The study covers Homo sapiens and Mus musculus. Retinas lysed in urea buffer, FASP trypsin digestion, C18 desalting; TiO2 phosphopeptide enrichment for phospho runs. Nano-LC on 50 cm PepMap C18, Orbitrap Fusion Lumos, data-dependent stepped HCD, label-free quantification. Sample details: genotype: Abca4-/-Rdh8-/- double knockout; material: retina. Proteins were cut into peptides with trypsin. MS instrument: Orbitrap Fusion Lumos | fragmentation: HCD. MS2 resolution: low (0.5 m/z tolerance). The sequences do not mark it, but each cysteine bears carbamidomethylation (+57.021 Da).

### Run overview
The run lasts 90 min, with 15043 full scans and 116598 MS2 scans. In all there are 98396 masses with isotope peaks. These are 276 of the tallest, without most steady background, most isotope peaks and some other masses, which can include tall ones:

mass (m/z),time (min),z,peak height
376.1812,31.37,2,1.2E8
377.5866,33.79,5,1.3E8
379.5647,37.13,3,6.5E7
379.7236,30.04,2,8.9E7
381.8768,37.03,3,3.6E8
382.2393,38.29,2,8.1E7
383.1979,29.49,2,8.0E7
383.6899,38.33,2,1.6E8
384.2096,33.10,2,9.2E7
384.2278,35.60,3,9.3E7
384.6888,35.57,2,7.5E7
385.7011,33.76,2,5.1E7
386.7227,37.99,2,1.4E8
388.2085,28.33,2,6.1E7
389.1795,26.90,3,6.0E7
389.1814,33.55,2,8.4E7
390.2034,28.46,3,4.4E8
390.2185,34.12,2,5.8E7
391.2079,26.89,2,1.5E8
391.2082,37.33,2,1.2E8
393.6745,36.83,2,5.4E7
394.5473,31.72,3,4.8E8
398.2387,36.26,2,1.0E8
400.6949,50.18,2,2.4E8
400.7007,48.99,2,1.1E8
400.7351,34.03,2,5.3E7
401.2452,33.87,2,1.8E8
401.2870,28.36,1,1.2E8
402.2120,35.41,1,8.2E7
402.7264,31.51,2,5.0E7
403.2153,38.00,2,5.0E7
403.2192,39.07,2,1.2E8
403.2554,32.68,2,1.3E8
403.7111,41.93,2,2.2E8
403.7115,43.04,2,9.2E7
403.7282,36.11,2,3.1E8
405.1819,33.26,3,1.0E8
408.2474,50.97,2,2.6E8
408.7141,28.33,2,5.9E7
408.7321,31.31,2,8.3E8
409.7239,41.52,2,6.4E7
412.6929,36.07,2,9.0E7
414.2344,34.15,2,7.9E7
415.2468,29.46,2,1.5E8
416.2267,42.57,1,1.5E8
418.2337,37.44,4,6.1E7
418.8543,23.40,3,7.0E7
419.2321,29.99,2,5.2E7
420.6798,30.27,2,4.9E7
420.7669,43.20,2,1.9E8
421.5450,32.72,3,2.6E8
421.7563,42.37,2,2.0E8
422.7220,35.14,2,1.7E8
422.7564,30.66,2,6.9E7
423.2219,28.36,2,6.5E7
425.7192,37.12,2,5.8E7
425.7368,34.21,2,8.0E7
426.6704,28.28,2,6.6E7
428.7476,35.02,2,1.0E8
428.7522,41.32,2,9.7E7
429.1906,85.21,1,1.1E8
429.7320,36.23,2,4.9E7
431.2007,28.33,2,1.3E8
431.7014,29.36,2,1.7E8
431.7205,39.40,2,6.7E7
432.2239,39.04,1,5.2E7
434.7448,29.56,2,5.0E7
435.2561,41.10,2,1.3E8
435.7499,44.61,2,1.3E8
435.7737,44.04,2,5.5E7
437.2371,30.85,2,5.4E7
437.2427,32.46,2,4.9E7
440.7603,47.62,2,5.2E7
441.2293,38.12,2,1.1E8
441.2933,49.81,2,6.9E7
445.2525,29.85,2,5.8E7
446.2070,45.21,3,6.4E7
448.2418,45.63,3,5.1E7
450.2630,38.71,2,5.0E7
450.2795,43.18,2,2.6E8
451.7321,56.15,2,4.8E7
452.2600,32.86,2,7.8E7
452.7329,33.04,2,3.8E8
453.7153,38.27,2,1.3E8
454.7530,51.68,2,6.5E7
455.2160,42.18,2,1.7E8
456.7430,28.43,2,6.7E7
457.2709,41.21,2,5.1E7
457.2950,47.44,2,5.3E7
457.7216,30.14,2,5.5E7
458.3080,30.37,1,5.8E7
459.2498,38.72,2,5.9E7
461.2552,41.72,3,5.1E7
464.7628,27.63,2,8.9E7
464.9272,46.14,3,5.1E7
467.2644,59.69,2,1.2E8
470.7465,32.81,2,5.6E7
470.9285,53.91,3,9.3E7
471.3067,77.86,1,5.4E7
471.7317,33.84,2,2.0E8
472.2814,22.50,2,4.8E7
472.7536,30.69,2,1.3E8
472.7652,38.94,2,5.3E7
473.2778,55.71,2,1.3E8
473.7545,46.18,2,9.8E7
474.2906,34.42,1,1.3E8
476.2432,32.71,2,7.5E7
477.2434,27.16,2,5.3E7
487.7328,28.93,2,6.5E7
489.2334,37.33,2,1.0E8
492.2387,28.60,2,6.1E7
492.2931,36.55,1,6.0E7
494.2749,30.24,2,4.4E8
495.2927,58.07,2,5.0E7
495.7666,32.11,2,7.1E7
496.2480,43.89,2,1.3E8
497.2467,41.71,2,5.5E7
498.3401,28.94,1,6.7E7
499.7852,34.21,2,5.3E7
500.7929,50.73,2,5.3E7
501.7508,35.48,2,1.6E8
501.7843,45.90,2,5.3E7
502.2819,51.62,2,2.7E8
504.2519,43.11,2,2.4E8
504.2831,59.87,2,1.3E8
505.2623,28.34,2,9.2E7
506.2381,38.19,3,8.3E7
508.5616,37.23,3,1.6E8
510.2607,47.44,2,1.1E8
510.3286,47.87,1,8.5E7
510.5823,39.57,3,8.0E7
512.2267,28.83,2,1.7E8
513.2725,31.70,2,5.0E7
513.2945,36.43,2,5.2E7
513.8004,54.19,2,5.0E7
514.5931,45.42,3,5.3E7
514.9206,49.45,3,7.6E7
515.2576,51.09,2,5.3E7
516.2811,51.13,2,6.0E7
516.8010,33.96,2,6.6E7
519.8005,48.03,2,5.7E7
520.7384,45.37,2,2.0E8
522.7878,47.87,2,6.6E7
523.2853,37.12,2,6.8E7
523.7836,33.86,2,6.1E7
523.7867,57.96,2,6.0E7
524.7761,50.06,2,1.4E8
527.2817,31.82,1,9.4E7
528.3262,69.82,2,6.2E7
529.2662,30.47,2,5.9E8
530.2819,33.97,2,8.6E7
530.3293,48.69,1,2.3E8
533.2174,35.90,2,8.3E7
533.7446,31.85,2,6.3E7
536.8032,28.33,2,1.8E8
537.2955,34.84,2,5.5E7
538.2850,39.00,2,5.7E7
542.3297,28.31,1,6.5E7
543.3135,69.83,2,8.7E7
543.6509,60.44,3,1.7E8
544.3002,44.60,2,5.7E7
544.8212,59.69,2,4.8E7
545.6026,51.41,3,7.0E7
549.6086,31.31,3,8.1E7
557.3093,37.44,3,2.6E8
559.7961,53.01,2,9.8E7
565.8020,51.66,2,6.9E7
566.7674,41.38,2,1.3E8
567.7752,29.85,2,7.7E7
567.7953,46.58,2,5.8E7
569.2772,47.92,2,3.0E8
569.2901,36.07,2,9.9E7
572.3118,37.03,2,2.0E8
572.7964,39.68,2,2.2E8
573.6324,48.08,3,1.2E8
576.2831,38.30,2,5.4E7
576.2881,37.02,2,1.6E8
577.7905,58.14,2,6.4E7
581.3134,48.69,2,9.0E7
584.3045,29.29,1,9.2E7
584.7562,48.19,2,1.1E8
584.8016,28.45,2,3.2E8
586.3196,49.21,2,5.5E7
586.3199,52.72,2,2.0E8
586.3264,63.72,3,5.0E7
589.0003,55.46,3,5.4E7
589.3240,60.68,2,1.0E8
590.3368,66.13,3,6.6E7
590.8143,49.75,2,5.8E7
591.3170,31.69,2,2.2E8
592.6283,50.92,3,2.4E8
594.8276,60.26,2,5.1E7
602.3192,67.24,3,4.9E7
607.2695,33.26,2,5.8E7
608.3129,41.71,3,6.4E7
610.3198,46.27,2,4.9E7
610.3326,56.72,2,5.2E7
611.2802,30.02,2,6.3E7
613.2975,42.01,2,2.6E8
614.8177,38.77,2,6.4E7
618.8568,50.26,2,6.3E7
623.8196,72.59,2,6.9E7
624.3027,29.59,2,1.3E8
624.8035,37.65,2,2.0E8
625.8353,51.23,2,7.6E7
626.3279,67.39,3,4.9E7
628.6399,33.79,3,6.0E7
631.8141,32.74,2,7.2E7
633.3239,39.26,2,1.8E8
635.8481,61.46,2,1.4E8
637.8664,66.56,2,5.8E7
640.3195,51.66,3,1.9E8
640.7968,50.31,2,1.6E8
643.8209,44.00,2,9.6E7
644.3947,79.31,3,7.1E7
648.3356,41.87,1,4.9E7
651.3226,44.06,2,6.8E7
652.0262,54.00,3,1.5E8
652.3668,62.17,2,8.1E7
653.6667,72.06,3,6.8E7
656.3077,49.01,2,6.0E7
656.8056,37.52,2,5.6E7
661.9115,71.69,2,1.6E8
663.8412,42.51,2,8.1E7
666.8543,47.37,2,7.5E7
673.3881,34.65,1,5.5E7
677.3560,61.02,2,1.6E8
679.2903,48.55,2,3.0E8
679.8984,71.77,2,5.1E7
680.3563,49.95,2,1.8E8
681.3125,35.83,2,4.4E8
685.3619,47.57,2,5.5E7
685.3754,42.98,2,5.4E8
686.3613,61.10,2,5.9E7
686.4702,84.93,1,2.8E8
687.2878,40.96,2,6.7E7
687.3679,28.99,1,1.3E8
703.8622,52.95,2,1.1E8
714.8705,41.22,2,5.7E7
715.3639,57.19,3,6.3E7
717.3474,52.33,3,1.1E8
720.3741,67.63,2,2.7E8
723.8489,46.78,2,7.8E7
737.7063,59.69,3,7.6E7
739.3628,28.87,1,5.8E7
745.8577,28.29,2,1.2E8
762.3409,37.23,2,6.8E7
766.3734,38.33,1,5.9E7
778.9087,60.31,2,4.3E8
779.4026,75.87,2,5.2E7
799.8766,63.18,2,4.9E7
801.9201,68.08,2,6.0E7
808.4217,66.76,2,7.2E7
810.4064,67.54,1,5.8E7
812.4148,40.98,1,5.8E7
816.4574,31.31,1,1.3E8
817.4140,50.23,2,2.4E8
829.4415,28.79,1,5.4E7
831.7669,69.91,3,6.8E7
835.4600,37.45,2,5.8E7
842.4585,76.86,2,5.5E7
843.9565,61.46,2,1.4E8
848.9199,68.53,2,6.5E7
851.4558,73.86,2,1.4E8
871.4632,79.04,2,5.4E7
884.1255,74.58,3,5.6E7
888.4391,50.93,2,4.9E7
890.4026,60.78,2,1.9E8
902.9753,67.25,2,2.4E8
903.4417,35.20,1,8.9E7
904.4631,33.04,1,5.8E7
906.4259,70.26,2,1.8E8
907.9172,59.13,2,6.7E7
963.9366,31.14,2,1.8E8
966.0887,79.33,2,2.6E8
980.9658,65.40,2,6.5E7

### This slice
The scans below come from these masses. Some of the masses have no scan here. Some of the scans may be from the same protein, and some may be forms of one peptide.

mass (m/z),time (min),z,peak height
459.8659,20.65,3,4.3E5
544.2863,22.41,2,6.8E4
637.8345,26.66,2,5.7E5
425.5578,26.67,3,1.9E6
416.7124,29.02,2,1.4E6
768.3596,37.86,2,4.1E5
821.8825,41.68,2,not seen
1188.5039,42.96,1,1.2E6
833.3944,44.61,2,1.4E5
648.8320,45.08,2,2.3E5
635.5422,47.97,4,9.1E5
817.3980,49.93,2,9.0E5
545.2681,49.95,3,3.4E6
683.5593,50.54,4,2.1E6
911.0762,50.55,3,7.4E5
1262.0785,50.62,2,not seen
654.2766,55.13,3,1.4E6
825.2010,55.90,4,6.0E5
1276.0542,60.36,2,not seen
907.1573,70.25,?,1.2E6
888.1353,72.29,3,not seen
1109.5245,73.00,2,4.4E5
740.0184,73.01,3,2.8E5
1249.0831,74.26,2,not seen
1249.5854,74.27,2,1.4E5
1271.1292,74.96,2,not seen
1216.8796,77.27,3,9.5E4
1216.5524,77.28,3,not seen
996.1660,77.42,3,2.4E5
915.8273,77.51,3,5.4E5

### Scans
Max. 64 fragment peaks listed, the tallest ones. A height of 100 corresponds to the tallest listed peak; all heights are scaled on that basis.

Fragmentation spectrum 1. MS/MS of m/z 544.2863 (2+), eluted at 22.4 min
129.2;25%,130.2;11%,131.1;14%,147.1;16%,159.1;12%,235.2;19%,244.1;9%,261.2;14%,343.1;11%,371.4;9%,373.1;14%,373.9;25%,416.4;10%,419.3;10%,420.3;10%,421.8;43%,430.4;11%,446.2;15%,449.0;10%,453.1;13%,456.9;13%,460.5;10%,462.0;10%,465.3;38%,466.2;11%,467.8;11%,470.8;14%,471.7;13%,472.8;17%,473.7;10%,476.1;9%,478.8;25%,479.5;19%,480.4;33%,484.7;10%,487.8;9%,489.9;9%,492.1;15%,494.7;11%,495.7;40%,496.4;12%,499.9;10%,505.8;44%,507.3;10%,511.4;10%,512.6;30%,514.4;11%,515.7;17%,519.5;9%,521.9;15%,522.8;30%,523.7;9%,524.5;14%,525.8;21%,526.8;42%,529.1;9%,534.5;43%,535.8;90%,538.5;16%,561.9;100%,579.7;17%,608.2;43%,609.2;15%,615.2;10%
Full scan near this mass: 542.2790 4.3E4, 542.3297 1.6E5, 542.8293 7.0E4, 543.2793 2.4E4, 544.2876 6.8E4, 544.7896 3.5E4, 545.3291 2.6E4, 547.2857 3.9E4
First choice: SASPHPHLNK (prob. 99%)
What each peak is: 131.1 a2 | 147.1 y1 | 159.1 b2 | 261.2 y2 | 343.1 b4 | 421.8 y7^2+ | 465.3 y8^2+ | 480.4 b5 | 511.4 y4 | 608.2 y5 | 609.2 y5 isotope

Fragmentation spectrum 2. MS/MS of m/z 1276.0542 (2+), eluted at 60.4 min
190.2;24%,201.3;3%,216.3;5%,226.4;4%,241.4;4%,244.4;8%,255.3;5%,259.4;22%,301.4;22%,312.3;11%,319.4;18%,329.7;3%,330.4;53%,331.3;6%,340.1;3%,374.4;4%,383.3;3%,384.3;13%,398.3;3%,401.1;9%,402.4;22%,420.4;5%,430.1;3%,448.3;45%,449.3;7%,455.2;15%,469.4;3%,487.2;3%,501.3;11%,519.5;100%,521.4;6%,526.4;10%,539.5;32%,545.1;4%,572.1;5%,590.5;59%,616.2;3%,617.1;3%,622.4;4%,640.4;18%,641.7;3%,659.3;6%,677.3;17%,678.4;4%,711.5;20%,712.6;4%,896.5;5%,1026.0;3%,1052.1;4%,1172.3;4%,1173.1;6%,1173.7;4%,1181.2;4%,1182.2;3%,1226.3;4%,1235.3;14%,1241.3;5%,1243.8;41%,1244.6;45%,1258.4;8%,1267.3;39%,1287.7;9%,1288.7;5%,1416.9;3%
First choice: (+43.01)-M(+15.99)EEAASQSLEEDFEGQATHTGPK (prob. 80%); else something unlisted (prob. 20%)
What each peak is: 226.4 y2-18 | 244.4 y2 | 301.4 y3 | 384.3 y4-18 | 402.4 y4 | 449.3 b3 | 521.4 y5-18 | 539.5 y5 | 622.4 y6-18 | 640.4 y6 | 678.4 b6 | 711.5 y7 | 712.6 y7 isotope | 896.5 y9 | 1052.1 y20^2+ | 1181.2 y22^2+ | 1267.3 precursor-18^2+ | 1287.7 y12 | 1288.7 y12 isotope

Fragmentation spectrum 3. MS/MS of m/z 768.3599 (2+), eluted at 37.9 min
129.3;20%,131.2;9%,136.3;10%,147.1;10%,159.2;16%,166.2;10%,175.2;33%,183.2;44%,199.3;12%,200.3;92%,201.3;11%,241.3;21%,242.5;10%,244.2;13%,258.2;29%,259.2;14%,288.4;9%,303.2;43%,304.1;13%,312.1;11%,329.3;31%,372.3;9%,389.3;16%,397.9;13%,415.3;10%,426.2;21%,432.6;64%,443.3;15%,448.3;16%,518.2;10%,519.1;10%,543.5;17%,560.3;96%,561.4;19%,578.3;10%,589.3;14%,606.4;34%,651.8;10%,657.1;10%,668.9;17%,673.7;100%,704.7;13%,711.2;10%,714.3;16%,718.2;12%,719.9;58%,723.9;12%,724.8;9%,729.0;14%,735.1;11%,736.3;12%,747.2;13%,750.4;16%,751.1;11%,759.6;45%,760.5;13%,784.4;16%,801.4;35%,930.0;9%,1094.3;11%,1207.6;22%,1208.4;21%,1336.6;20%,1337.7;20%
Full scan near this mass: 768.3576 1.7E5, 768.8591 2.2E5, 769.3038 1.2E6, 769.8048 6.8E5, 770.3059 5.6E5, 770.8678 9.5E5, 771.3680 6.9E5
First choice: AQENYEQLQEQR (prob. 99%)
What each peak is: 175.2 y1 | 183.2 b2-17 | 200.3 b2 | 303.2 y2 | 312.1 b3-17 | 329.3 b3 | 415.3 a4 or y3-17 | 426.2 b4-17 | 443.3 b4 | 560.3 y4 | 561.4 y4 isotope | 578.3 a5 | 589.3 b5-17 | 606.4 b5 | 668.9 y10^2+ | 759.6 precursor-18^2+ | 801.4 y6 | 1207.6 y9 | 1336.6 y10 | 1337.7 y10 isotope

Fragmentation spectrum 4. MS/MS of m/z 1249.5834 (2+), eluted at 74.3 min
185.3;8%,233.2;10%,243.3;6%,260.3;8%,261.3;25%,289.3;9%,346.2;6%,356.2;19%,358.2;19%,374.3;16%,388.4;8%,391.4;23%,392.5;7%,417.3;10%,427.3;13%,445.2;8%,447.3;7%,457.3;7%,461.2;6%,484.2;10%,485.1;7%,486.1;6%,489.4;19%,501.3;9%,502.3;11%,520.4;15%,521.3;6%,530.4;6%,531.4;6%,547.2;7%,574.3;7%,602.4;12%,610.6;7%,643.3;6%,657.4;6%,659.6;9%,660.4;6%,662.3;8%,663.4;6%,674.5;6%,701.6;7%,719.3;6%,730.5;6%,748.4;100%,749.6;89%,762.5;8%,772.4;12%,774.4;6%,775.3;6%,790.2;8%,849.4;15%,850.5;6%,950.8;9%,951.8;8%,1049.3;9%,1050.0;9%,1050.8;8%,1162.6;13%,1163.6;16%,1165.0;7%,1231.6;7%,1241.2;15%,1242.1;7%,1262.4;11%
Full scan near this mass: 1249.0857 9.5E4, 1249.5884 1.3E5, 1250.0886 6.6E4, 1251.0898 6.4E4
First choice: EMLAGCGAGTCQVIVTTPMEMLK via the M+1 peak (prob. 85%); else something unlisted (prob. 15%)
What each peak is: 233.2 a2 | 260.3 y2 | 261.3 b2 | 346.2 a3 | 356.2 b3-18 | 374.3 b3 | 391.4 y3 | 392.5 y3 isotope | 417.3 a4 | 427.3 b4-18 | 445.2 b4 | 484.2 b5-18 | 502.3 b5 | 520.4 y4 | 521.3 y4 isotope | 662.3 b6 | 719.3 b7 | 730.5 y6-18 | 748.4 y6 | 762.5 a8 | 772.4 b8-18 | 790.2 b8 | 849.4 y7 | 850.5 y7 isotope | 1162.6 y10

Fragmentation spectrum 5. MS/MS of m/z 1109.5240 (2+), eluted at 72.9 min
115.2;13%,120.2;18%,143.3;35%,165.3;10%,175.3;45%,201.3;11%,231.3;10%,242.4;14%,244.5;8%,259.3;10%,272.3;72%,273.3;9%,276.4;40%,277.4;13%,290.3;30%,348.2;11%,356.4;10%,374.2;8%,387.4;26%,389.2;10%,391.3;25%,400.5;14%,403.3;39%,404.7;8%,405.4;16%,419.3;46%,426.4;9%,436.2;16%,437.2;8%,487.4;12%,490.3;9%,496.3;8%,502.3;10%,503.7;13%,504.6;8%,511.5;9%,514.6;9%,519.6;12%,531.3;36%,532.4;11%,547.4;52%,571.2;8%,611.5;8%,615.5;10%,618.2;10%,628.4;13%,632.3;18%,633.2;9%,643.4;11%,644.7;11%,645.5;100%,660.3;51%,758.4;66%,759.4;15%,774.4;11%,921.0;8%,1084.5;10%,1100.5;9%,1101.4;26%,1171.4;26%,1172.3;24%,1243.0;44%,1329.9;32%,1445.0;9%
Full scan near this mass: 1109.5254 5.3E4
First choice: AAEFQLNDSASYYLNQLDR (prob. 99%)
What each peak is: 115.2 a2 | 120.2 imm F | 143.3 b2 | 175.3 y1 | 272.3 b3 | 290.3 y2 | 391.3 a4 | 403.3 y3 | 419.3 b4 | 531.3 y4 | 532.4 y4 isotope | 547.4 b5 | 628.4 y5-17 | 632.3 a6 | 643.4 b6-17 | 645.5 y5 | 660.3 b6 | 758.4 y6 | 759.4 y6 isotope | 774.4 b7 | 1084.5 y8 | 1100.5 precursor-18^2+ | 1243.0 y10 | 1329.9 y11 | 1445.0 y12

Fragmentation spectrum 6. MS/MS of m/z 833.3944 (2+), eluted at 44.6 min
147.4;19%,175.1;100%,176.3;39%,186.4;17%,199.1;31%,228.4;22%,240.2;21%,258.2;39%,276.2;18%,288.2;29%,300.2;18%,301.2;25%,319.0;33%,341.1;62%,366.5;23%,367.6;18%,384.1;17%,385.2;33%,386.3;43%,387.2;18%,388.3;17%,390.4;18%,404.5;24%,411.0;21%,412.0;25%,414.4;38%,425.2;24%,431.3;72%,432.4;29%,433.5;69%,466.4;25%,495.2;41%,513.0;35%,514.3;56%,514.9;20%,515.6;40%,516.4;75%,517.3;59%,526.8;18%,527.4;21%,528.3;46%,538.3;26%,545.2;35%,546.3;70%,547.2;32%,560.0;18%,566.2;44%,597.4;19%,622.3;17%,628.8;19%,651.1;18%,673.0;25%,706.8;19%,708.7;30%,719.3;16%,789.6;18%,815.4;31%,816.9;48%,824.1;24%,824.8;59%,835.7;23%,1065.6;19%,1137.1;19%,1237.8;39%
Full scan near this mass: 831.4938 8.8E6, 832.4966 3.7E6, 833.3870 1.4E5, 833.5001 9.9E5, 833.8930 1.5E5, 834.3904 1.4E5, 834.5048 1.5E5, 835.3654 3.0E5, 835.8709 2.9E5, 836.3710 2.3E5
First choice: QGDGATACTSSILQEK (prob. 99%)
What each peak is: 276.2 y2 | 301.2 b3 | 341.1 b4-17 | 404.5 y3 | 411.0 b5-18 | 412.0 b5-17 | 1065.6 y9 | 1237.8 y11

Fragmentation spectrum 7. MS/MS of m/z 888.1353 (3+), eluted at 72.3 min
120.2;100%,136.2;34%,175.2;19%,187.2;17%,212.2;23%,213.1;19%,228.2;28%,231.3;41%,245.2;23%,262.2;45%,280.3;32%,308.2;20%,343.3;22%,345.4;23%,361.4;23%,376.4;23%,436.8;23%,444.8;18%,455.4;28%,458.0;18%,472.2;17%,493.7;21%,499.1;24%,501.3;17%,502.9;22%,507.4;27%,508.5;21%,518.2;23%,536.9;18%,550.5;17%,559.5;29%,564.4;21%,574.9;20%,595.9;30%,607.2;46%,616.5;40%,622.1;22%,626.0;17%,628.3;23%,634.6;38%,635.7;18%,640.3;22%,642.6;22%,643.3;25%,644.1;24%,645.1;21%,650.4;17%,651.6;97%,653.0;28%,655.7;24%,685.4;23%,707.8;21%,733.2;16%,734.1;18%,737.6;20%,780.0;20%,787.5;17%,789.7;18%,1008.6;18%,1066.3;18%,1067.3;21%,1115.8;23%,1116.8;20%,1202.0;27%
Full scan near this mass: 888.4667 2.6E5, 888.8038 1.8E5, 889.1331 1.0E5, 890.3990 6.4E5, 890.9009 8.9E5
First choice: no peptide assigned

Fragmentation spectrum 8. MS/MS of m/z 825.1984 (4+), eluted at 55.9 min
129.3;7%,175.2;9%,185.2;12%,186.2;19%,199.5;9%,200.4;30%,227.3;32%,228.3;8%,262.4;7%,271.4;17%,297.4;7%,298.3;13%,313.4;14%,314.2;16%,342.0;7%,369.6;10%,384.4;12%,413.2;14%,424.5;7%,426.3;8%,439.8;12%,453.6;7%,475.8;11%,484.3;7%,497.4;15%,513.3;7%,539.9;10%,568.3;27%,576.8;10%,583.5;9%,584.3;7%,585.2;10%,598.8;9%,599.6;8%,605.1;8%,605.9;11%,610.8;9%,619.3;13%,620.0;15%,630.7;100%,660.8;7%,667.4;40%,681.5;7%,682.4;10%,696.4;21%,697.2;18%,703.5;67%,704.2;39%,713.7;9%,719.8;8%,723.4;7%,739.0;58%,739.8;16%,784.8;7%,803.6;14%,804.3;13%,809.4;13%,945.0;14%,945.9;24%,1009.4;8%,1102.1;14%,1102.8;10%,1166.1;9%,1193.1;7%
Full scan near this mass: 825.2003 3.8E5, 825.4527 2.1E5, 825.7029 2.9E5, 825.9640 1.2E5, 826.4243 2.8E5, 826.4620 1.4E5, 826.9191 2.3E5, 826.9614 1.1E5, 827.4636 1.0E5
First choice: ILAAQAQLSAQGGAQ(+0.98)PSVEAPAPPRPTATQLTR (prob. 65%); else ILAAQAQLSAQGGAQPSVEAPAPPRPTATQLTR via the M+1 peak (prob. 25%); else ILAAQAQLSAQGGAQPSVEAPAPPRPTATQ(+0.98)LTR (prob. 5%)
What each peak is, assuming the first: 175.2 y1 | 185.2 b4^2+ | 227.3 b2 | 298.3 b3 | 484.3 b10^2+ | 497.4 b5 | 568.3 b6 | 576.8 b12^2+ | 619.3 y11^2+ | 630.7 y18^3+ | 696.4 b7 | 703.5 y13^2+ | 739.0 y14^2+ | 803.6 y15^2+ | 809.4 b8 | 945.0 y18^2+ | 1009.4 y19^2+ | 1102.1 y22^2+ | 1166.1 y23^2+

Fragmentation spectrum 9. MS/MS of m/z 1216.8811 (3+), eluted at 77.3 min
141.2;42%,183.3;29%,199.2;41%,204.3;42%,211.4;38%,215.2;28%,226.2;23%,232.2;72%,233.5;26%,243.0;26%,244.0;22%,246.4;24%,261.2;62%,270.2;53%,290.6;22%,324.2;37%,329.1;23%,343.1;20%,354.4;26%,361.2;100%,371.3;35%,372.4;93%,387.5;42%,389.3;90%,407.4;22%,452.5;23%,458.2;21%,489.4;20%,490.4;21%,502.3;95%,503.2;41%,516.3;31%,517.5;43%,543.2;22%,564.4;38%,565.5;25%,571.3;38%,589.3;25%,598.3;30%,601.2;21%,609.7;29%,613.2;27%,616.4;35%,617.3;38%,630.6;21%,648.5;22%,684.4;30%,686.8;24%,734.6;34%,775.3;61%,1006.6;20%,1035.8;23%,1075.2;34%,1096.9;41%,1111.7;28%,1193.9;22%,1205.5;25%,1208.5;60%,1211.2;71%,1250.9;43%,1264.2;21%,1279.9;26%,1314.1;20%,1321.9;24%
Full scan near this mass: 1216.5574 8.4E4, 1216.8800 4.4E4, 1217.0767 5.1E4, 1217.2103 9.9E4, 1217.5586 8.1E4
First choice: ACEPIIQNFCHDVADNQIDSGDLMECLIQNK via the M+1 peak (prob. 70%); else ACEPIIQNFCHDVADN(+0.98)QIDSGDLMECLIQNK (prob. 5%); else something unlisted (prob. 25%)
What each peak is, assuming the first: 204.3 a2 | 232.2 b2 | 261.2 y2 | 343.1 b3-18 | 361.2 b3 | 371.3 y3-18 | 389.3 y3 | 458.2 b4 | 502.3 y4 | 503.2 y4 isotope | 543.2 a5 | 571.3 b5 | 598.3 y5-17 | 684.4 b6 | 775.3 y6 | 1035.8 y8 | 1096.9 y28^3+ | 1205.5 a10 | 1208.5 y21^2+ | 1250.9 b22^2+

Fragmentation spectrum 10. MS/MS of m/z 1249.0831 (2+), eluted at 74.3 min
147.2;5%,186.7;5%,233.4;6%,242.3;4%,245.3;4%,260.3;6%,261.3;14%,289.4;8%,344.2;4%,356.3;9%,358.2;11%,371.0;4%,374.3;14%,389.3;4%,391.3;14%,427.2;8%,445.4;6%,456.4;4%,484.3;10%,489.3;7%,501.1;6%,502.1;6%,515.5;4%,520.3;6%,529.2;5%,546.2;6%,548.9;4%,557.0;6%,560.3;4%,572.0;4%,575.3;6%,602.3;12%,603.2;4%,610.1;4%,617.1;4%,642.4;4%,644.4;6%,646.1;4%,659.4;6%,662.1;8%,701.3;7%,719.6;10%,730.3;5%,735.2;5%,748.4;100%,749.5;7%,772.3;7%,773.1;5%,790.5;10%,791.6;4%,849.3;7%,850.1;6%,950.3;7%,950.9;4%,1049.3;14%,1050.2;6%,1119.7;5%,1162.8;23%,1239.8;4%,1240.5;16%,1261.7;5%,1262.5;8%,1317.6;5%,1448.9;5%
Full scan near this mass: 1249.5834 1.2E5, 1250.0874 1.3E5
First choice: EMLAGCGAGTCQVIVTTPMEMLK (prob. 99%)
What each peak is: 147.2 y1 | 242.3 y2-18 | 260.3 y2 | 261.3 b2 | 356.3 b3-18 | 374.3 b3 | 391.3 y3 | 427.2 b4-18 | 445.4 b4 | 484.3 b5-18 | 520.3 y4 | 644.4 b6-18 | 662.1 b6 | 701.3 b7-18 | 719.6 b7 | 748.4 y6 | 749.5 y6 isotope | 772.3 b8-18 | 790.5 b8 | 791.6 b8 isotope | 1049.3 y9 | 1050.2 y9 isotope | 1162.8 y10 | 1261.7 y11 | 1317.6 b13-18

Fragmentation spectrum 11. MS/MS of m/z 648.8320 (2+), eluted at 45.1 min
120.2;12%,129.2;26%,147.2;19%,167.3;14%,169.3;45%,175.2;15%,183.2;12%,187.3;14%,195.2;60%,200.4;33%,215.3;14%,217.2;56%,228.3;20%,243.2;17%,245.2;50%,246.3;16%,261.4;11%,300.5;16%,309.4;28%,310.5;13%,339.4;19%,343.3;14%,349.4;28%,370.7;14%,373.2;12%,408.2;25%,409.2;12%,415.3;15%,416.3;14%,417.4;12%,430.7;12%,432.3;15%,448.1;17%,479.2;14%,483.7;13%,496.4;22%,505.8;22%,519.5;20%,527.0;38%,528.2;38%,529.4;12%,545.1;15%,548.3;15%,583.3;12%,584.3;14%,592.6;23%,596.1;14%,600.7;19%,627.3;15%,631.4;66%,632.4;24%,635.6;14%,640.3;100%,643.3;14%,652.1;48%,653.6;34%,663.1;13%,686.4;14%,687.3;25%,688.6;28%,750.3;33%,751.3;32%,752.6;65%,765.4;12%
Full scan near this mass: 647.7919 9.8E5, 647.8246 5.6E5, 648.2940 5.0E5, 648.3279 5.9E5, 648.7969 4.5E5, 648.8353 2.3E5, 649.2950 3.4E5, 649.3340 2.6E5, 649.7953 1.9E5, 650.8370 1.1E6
First choice: GHNVALWAVSDK (prob. 75%); else something unlisted (prob. 25%)
What each peak is: 129.2 y1-18 | 147.2 y1 | 167.3 a2 | 195.2 b2 | 309.4 b3 | 349.4 y3 | 408.2 b4 | 519.5 y5 | 592.6 b6 | 640.3 precursor-18^2+

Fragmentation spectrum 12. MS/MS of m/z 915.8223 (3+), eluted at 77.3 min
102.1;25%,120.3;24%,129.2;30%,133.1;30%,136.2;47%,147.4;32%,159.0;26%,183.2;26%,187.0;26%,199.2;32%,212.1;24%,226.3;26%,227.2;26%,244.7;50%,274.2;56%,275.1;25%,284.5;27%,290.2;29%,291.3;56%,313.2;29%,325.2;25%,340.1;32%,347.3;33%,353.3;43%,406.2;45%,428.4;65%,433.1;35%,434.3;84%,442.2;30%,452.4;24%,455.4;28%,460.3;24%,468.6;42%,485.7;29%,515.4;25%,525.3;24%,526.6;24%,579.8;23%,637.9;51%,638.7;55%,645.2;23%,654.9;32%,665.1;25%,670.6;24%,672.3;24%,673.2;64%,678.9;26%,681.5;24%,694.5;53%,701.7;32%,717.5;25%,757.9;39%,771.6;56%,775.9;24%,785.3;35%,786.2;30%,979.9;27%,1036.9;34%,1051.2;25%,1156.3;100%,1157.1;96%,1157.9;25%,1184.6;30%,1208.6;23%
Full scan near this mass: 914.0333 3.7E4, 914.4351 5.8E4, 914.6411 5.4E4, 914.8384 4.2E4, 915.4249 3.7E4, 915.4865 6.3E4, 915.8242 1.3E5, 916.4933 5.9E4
First choice: unidentified

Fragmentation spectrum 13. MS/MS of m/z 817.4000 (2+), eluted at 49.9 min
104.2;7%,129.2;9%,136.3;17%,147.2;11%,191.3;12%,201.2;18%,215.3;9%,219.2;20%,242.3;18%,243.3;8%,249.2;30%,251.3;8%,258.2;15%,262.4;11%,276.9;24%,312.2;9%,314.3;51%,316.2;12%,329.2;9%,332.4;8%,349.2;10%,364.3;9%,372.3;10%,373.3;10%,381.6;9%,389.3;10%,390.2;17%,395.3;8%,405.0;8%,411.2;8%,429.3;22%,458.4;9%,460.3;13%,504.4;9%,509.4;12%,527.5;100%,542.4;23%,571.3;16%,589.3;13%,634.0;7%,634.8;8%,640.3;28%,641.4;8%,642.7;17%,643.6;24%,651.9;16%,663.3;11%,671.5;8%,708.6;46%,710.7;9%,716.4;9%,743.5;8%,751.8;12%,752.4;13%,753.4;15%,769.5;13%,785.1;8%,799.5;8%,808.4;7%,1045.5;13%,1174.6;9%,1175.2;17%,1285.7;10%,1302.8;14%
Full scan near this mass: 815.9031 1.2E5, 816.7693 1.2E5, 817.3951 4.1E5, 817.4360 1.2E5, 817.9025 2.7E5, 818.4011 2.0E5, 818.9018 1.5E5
First choice: MSIQEYELIHQDK (prob. 99%)
What each peak is: 129.2 y1-18 | 136.3 imm Y | 147.2 y1 | 191.3 a2 | 201.2 b2-18 | 219.2 b2 | 314.3 b3-18 | 332.4 b3 | 390.2 y3 | 460.3 b4 | 527.5 y4 | 571.3 b5-18 | 589.3 b5 | 640.3 y5 | 641.4 y5 isotope | 651.9 y10^2+ | 708.6 y11^2+ | 752.4 b6 | 753.4 y6 | 808.4 precursor-18^2+ | 1045.5 y8 | 1174.6 y9 | 1302.8 y10

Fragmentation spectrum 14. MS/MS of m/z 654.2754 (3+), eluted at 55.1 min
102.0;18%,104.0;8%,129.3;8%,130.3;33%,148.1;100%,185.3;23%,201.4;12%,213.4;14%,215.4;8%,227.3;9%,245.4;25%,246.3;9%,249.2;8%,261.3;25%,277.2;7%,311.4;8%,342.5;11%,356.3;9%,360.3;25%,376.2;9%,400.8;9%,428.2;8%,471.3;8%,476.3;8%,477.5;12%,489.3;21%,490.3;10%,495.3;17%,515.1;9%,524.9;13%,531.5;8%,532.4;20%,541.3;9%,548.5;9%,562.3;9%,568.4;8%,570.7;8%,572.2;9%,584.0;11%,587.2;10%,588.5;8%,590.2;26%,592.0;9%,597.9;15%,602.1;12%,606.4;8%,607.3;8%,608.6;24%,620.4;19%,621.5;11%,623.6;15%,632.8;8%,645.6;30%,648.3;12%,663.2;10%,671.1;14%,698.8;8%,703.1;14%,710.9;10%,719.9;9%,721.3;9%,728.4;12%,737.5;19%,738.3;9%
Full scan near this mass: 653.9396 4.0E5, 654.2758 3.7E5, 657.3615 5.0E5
First choice: EIHDLEQTNMEDEDIE via the M+1 peak (prob. 85%); else something unlisted (prob. 15%)
What each peak is: 130.3 y1-18 | 148.1 y1 | 261.3 y2 | 376.2 y3 | 495.3 b4 | 606.4 b10^2+ | 620.4 y5 | 648.3 precursor-18^3+ | 671.1 b11^2+ | 728.4 b12^2+ | 737.5 b6

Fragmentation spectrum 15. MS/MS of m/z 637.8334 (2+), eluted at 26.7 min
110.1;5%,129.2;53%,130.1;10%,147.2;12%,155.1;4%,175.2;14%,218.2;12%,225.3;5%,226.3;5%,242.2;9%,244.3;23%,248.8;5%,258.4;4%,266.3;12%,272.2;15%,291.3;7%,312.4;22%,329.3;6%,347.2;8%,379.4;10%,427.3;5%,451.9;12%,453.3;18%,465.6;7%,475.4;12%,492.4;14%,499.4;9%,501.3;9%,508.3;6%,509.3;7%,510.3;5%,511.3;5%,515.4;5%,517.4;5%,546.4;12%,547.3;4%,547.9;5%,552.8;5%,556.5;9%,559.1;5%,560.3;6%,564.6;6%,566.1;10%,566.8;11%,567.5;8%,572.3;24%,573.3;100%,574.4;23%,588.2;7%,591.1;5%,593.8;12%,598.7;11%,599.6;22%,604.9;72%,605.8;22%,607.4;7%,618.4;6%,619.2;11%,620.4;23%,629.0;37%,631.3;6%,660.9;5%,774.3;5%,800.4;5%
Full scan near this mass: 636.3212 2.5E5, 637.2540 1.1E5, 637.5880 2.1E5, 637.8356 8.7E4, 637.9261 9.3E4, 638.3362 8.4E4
First choice: KLQEDADKEAK (prob. 99%)
What each peak is: 129.2 y1-18 | 147.2 y1 | 218.2 y2 | 225.3 b2-17 | 242.2 b2 | 329.3 y3-18 | 347.2 y3 | 453.3 y8^2+ | 475.4 y4 | 499.4 b4 | 517.4 y9^2+ | 572.3 y5-18 | 573.3 y5-17 or y10^2+ | 629.0 precursor-18^2+ | 800.4 b7

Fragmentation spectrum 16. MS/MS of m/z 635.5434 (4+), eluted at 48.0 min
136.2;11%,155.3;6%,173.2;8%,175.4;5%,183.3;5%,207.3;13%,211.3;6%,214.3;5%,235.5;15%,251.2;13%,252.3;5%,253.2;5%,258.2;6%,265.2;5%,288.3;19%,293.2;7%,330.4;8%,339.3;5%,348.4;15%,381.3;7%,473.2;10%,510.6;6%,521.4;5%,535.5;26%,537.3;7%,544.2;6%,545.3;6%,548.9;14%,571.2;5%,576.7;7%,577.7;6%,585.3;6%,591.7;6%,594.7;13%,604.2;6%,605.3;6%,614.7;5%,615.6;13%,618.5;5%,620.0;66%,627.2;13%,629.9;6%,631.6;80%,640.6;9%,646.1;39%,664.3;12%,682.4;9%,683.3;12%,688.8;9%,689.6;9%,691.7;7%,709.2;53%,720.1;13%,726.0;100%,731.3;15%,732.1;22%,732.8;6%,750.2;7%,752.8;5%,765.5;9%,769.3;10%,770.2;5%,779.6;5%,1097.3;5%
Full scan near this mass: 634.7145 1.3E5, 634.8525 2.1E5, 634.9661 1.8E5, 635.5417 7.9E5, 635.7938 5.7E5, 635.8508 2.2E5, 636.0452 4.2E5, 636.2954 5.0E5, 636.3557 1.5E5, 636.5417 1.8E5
First choice: M(+15.99)SIQEYELIHQDKEDESCLR (prob. 99%)
What each peak is: 136.2 imm Y | 175.4 y1 | 207.3 a2 | 235.5 b2 | 288.3 y2 | 330.4 b3-18 | 348.4 b3 | 473.2 y11^3+ | 535.5 y4 | 605.3 b5 | 640.6 y10^2+ | 646.1 y15^3+ | 664.3 y5 | 709.2 y11^2+ | 765.5 y12^2+ | 769.3 y18^3+ | 779.6 y6

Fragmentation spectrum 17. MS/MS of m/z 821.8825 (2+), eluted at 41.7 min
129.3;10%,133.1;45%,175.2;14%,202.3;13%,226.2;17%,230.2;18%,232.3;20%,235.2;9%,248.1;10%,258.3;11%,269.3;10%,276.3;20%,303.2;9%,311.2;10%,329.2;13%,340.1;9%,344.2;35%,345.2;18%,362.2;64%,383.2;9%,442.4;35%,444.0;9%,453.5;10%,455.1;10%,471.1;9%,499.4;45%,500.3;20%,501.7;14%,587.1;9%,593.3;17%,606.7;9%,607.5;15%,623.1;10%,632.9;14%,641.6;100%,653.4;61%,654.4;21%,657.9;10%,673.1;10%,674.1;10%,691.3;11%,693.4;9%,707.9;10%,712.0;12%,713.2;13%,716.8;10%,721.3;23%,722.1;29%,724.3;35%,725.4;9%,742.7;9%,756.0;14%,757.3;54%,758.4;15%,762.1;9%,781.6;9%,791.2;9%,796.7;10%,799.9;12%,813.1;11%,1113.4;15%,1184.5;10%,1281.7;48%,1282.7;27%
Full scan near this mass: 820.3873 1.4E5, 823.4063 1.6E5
First choice: NSCPAGSASSAPNPLGR (prob. 99%)
What each peak is: 175.2 y1 | 202.3 b2 | 232.3 y2 | 344.2 b3-18 | 362.2 b3 | 442.4 y4 | 587.1 b6 | 641.6 y14^2+ | 653.4 y6 | 654.4 y6 isotope | 674.1 b7 | 724.3 y7 | 725.4 y7 isotope | 813.1 precursor-18^2+ | 1113.4 y12 | 1184.5 y13 or b13-17 | 1281.7 y14 | 1282.7 y14 isotope

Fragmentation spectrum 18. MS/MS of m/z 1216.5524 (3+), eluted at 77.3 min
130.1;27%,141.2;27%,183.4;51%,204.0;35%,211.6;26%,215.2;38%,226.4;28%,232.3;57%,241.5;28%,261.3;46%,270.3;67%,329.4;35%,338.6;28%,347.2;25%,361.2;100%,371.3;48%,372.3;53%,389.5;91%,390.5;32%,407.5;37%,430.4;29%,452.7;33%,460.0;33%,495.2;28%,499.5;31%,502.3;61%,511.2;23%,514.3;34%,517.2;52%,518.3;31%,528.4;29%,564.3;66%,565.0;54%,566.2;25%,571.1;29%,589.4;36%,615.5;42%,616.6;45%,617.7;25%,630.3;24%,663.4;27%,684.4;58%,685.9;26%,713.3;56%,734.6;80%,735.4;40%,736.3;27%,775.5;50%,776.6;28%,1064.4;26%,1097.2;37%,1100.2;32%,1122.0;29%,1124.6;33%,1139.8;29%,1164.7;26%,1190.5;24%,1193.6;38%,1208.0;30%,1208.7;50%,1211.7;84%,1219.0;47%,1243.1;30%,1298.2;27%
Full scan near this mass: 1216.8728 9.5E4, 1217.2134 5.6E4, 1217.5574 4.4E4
First choice: ACEPIIQNFCHDVADNQIDSGDLMECLIQNK (prob. 90%)
What each peak is: 130.1 y1-17 | 232.3 b2 | 261.3 y2 | 361.2 b3 | 371.3 y3-18 | 502.3 y4 | 615.5 y5 | 684.4 b6 | 685.9 b11^2+ | 775.5 y6 | 776.6 y6 isotope | 1064.4 y27^3+ | 1139.8 y20^2+ or y29^3+ | 1164.7 b20^2+ | 1208.0 y21^2+ | 1298.2 b23-18^2+

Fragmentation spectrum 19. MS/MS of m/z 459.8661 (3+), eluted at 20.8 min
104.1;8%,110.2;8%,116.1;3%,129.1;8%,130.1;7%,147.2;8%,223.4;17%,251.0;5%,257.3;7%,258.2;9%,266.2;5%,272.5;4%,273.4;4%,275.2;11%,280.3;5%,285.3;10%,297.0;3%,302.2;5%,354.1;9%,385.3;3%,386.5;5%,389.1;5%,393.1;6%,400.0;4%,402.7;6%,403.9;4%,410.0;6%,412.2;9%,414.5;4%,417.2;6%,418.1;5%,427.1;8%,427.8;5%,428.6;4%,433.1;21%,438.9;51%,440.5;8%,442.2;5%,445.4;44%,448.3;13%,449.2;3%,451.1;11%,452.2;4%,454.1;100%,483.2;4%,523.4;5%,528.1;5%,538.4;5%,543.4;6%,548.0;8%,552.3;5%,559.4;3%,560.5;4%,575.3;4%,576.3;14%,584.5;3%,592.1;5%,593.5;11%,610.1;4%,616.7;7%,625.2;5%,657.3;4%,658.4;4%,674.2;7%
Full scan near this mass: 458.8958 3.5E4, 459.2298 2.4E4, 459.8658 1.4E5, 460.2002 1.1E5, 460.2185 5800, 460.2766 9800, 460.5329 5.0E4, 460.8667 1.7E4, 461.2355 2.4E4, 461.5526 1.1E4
First choice: RQCMQDM(+15.99)HQK (prob. 75%); else RQCM(+15.99)QDMHQK (prob. 20%)
Localization is not certain.
What each peak is, assuming the first: 104.1 imm M | 110.2 imm H | 147.2 y1 | 223.4 b3^2+ | 258.2 y2-17 | 275.2 y2 | 285.3 b2 | 412.2 y3 | 445.4 b3 | 454.1 precursor-18^3+ | 576.3 b4

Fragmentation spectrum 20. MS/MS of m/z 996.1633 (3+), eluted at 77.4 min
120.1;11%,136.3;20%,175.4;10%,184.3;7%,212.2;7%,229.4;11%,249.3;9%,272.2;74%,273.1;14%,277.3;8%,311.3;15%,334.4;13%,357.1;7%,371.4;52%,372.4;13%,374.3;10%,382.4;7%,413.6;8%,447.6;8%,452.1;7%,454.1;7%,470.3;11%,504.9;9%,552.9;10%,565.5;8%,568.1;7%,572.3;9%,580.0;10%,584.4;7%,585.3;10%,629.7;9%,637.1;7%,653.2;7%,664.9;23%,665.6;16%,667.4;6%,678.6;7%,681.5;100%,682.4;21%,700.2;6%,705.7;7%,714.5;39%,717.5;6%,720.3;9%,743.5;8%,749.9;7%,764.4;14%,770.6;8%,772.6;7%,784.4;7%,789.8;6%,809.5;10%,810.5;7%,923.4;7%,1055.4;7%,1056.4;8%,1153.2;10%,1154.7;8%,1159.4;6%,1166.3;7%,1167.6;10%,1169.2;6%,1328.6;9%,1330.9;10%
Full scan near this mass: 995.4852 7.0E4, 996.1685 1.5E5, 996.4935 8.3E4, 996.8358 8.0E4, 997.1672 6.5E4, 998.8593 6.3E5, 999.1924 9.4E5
First choice: AVYLGELSHDQDVVEYIMNQPNVVPR via the M+1 peak (prob. 90%)
What each peak is: 136.3 imm Y | 175.4 y1 | 272.2 y2 | 334.4 b3 | 371.4 y3 | 372.4 y3 isotope | 470.3 y4 | 664.9 b12^2+ | 681.5 y6 | 682.4 y6 isotope | 714.5 b13^2+ | 809.5 y7 | 923.4 y8 | 1153.2 b20^2+ | 1167.6 y10 | 1328.6 b12 | 1330.9 y11

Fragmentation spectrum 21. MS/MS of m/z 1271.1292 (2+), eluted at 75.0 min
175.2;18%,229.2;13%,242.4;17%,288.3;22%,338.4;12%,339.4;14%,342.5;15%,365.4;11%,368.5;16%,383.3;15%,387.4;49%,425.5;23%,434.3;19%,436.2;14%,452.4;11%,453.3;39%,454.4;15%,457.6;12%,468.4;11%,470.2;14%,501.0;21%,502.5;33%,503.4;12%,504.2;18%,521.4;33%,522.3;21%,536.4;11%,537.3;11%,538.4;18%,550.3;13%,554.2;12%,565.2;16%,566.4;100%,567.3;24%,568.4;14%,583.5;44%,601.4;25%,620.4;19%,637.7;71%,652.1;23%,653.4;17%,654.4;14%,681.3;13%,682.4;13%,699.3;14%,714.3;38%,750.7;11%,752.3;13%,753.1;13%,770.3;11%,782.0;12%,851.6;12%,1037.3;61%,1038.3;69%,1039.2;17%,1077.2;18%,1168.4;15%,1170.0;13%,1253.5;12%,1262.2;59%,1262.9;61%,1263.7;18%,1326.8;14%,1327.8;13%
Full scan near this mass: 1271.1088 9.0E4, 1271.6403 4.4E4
First choice: QLNNLADSTEEGTMPPELVDVIR (prob. 99%)
What each peak is: 175.2 y1 | 242.4 b2 | 288.3 y2 | 338.4 b3-18 | 339.4 b3-17 | 387.4 y3 | 452.4 b4-18 | 453.3 b4-17 | 454.4 b4-17 isotope | 470.2 b4 | 502.5 y4 | 503.4 y4 isotope | 566.4 b5-17 | 567.3 b5-17 isotope | 583.5 b5 | 601.4 y5 | 714.3 y6 | 1262.2 precursor-18^2+ | 1326.8 y12 | 1327.8 y12 isotope

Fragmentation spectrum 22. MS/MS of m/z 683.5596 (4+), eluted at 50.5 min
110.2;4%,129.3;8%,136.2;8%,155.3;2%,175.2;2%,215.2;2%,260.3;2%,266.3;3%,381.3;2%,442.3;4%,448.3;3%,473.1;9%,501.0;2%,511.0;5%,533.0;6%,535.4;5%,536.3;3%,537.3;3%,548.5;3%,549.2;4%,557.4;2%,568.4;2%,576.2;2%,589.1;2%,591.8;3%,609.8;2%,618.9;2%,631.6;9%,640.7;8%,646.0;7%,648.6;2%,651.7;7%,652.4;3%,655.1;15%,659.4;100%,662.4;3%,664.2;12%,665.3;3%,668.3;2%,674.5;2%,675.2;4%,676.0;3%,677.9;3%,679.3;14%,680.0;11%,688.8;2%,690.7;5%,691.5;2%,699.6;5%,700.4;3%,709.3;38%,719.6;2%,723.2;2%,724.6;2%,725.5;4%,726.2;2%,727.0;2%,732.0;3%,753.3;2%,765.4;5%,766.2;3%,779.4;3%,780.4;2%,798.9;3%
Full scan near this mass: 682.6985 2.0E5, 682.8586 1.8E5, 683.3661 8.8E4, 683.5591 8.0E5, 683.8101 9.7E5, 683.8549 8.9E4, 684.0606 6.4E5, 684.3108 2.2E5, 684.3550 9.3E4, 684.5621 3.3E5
Relative to scan 16, this peptide measures about 192.06 Da heavier. The peaks in common include scan 16's y1, y4, y5, y11^2+ and y11^3+.
First choice: KMS(+79.97)IQEYELIHQDKEDESCLR (prob. 85%); else KMSIQEY(+79.97)ELIHQDKEDESCLR (prob. 10%)
Localization is not certain.
What each peak is, assuming the first: 110.2 imm H | 136.2 imm Y | 175.2 y1 | 260.3 b2 | 442.3 b4-98 | 448.3 y3 | 473.1 y11^3+ | 535.4 y4 | 631.6 y10-18^2+ or y10-17^2+ | 659.4 precursor-98^4+ | 664.2 y5 | 665.3 y5 isotope | 668.3 b5 | 677.9 b11-98^2+ | 679.3 precursor-18^4+ | 709.3 y11^2+

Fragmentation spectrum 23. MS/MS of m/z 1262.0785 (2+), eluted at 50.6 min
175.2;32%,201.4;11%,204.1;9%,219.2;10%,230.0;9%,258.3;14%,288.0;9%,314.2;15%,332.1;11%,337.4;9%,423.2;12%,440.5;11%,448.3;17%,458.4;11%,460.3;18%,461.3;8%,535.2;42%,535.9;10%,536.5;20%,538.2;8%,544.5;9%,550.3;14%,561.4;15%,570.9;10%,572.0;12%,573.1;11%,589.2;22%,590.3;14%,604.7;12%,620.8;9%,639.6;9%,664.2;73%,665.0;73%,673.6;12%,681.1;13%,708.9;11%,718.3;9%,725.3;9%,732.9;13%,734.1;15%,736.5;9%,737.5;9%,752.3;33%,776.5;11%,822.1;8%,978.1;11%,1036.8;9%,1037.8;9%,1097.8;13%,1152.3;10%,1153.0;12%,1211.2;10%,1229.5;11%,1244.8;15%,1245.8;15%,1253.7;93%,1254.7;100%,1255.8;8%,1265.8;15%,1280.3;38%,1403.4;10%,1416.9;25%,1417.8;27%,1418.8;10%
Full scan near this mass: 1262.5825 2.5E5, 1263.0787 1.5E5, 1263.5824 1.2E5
Relative to scan 16, the neutral mass is about 16.00 Da lighter. Recurring here: scan 16's y1, y4, y5 and y11^2+. Moved by the same mass: scan 16's b2 to 219.2, b3 to 332.1, b5 to 589.2.
First choice: MSIQEYELIHQDKEDESCLR (prob. 99%)
What each peak is: 175.2 y1 | 219.2 b2 | 314.2 b3-18 | 332.1 b3 | 448.3 y3 | 460.3 b4 | 535.2 y4 | 561.4 a5 | 589.2 b5 | 664.2 y5 | 708.9 y11^2+ | 752.3 b6 | 822.1 y13^2+ | 1153.0 y18^2+ | 1416.9 y11 | 1417.8 y11 isotope

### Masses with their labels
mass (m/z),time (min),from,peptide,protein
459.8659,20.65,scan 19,RQCMQDM(+15.99)HQK (site uncertain),Pdc
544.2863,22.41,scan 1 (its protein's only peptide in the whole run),SASPHPHLNK,Syn3 (rests on one peptide)
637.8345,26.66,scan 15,KLQEDADKEAK,Gnat2
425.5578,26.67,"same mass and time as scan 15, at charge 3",KLQEDADKEAK,Gnat2
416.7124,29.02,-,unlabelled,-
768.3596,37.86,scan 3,AQENYEQLQEQR,Ccdc177
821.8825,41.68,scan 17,NSCPAGSASSAPNPLGR,Ccdc177
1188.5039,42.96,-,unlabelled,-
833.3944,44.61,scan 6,QGDGATACTSSILQEK,Pitpnm3
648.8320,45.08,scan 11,GHNVALWAVSDK (uncertain),"Tecpr1, if the peptide is right"
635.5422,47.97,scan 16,M(+15.99)SIQEYELIHQDKEDESCLR,Pdc
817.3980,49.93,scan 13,MSIQEYELIHQDK,Pdc
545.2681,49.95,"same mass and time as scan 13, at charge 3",MSIQEYELIHQDK,Pdc
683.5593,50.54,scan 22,KMS(+79.97)IQEYELIHQDKEDESCLR (site uncertain),Pdc
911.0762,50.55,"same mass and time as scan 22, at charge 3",KMS(+79.97)IQEYELIHQDKEDESCLR (site uncertain),Pdc
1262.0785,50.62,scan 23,MSIQEYELIHQDKEDESCLR,Pdc
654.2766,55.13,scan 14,EIHDLEQTNMEDEDIE via the M+1 peak,Pdc
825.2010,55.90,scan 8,ILAAQAQLSAQGGAQ(+0.98)PSVEAPAPPRPTATQLTR (modification uncertain),Slc25a22
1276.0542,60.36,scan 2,(+43.01)-M(+15.99)EEAASQSLEEDFEGQATHTGPK (uncertain),"Pdc, if the peptide is right"
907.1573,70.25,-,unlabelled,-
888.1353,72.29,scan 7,unlabelled,-
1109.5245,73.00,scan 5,AAEFQLNDSASYYLNQLDR,Gnat2
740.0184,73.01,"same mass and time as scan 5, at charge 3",AAEFQLNDSASYYLNQLDR,Gnat2
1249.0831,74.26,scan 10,EMLAGCGAGTCQVIVTTPMEMLK,Slc25a22
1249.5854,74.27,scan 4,EMLAGCGAGTCQVIVTTPMEMLK via the M+1 peak,Slc25a22
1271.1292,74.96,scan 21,QLNNLADSTEEGTMPPELVDVIR,Gnat2
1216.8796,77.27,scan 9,ACEPIIQNFCHDVADNQIDSGDLMECLIQNK via the M+1 peak (uncertain),"Glg1, if the peptide is right"
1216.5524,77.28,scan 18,ACEPIIQNFCHDVADNQIDSGDLMECLIQNK,Glg1
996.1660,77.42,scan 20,AVYLGELSHDQDVVEYIMNQPNVVPR via the M+1 peak,Uggt1
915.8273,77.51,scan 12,unlabelled,-

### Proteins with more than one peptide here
- Scans 3 and 17: 2 peptides of Coiled-coil domain-containing protein 177 (Ccdc177, Q3UHB8). These scans cover residues 272-288 and 540-551 of its 706 residues.
- Scans 4, 8 and 10: 2 peptides of Mitochondrial glutamate carrier 1 (Slc25a22, Q9D6M3). These scans cover residues 106-128 and 143-175 of its 323 residues.
- Scans 5, 15 and 21: 3 peptides of Guanine nucleotide-binding protein G(t) subunit alpha-2 (Gnat2, P50149). These scans cover residues 22-32, 106-128 and 143-161 of its 354 residues.
- Scans 13, 14, 16, 19, 22 and 23: 5 peptides of Phosducin (Pdc, Q9QW08). These scans cover residues 69-89, 93-102 and 229-244 of its 244 residues. Scan 2 may belong here too.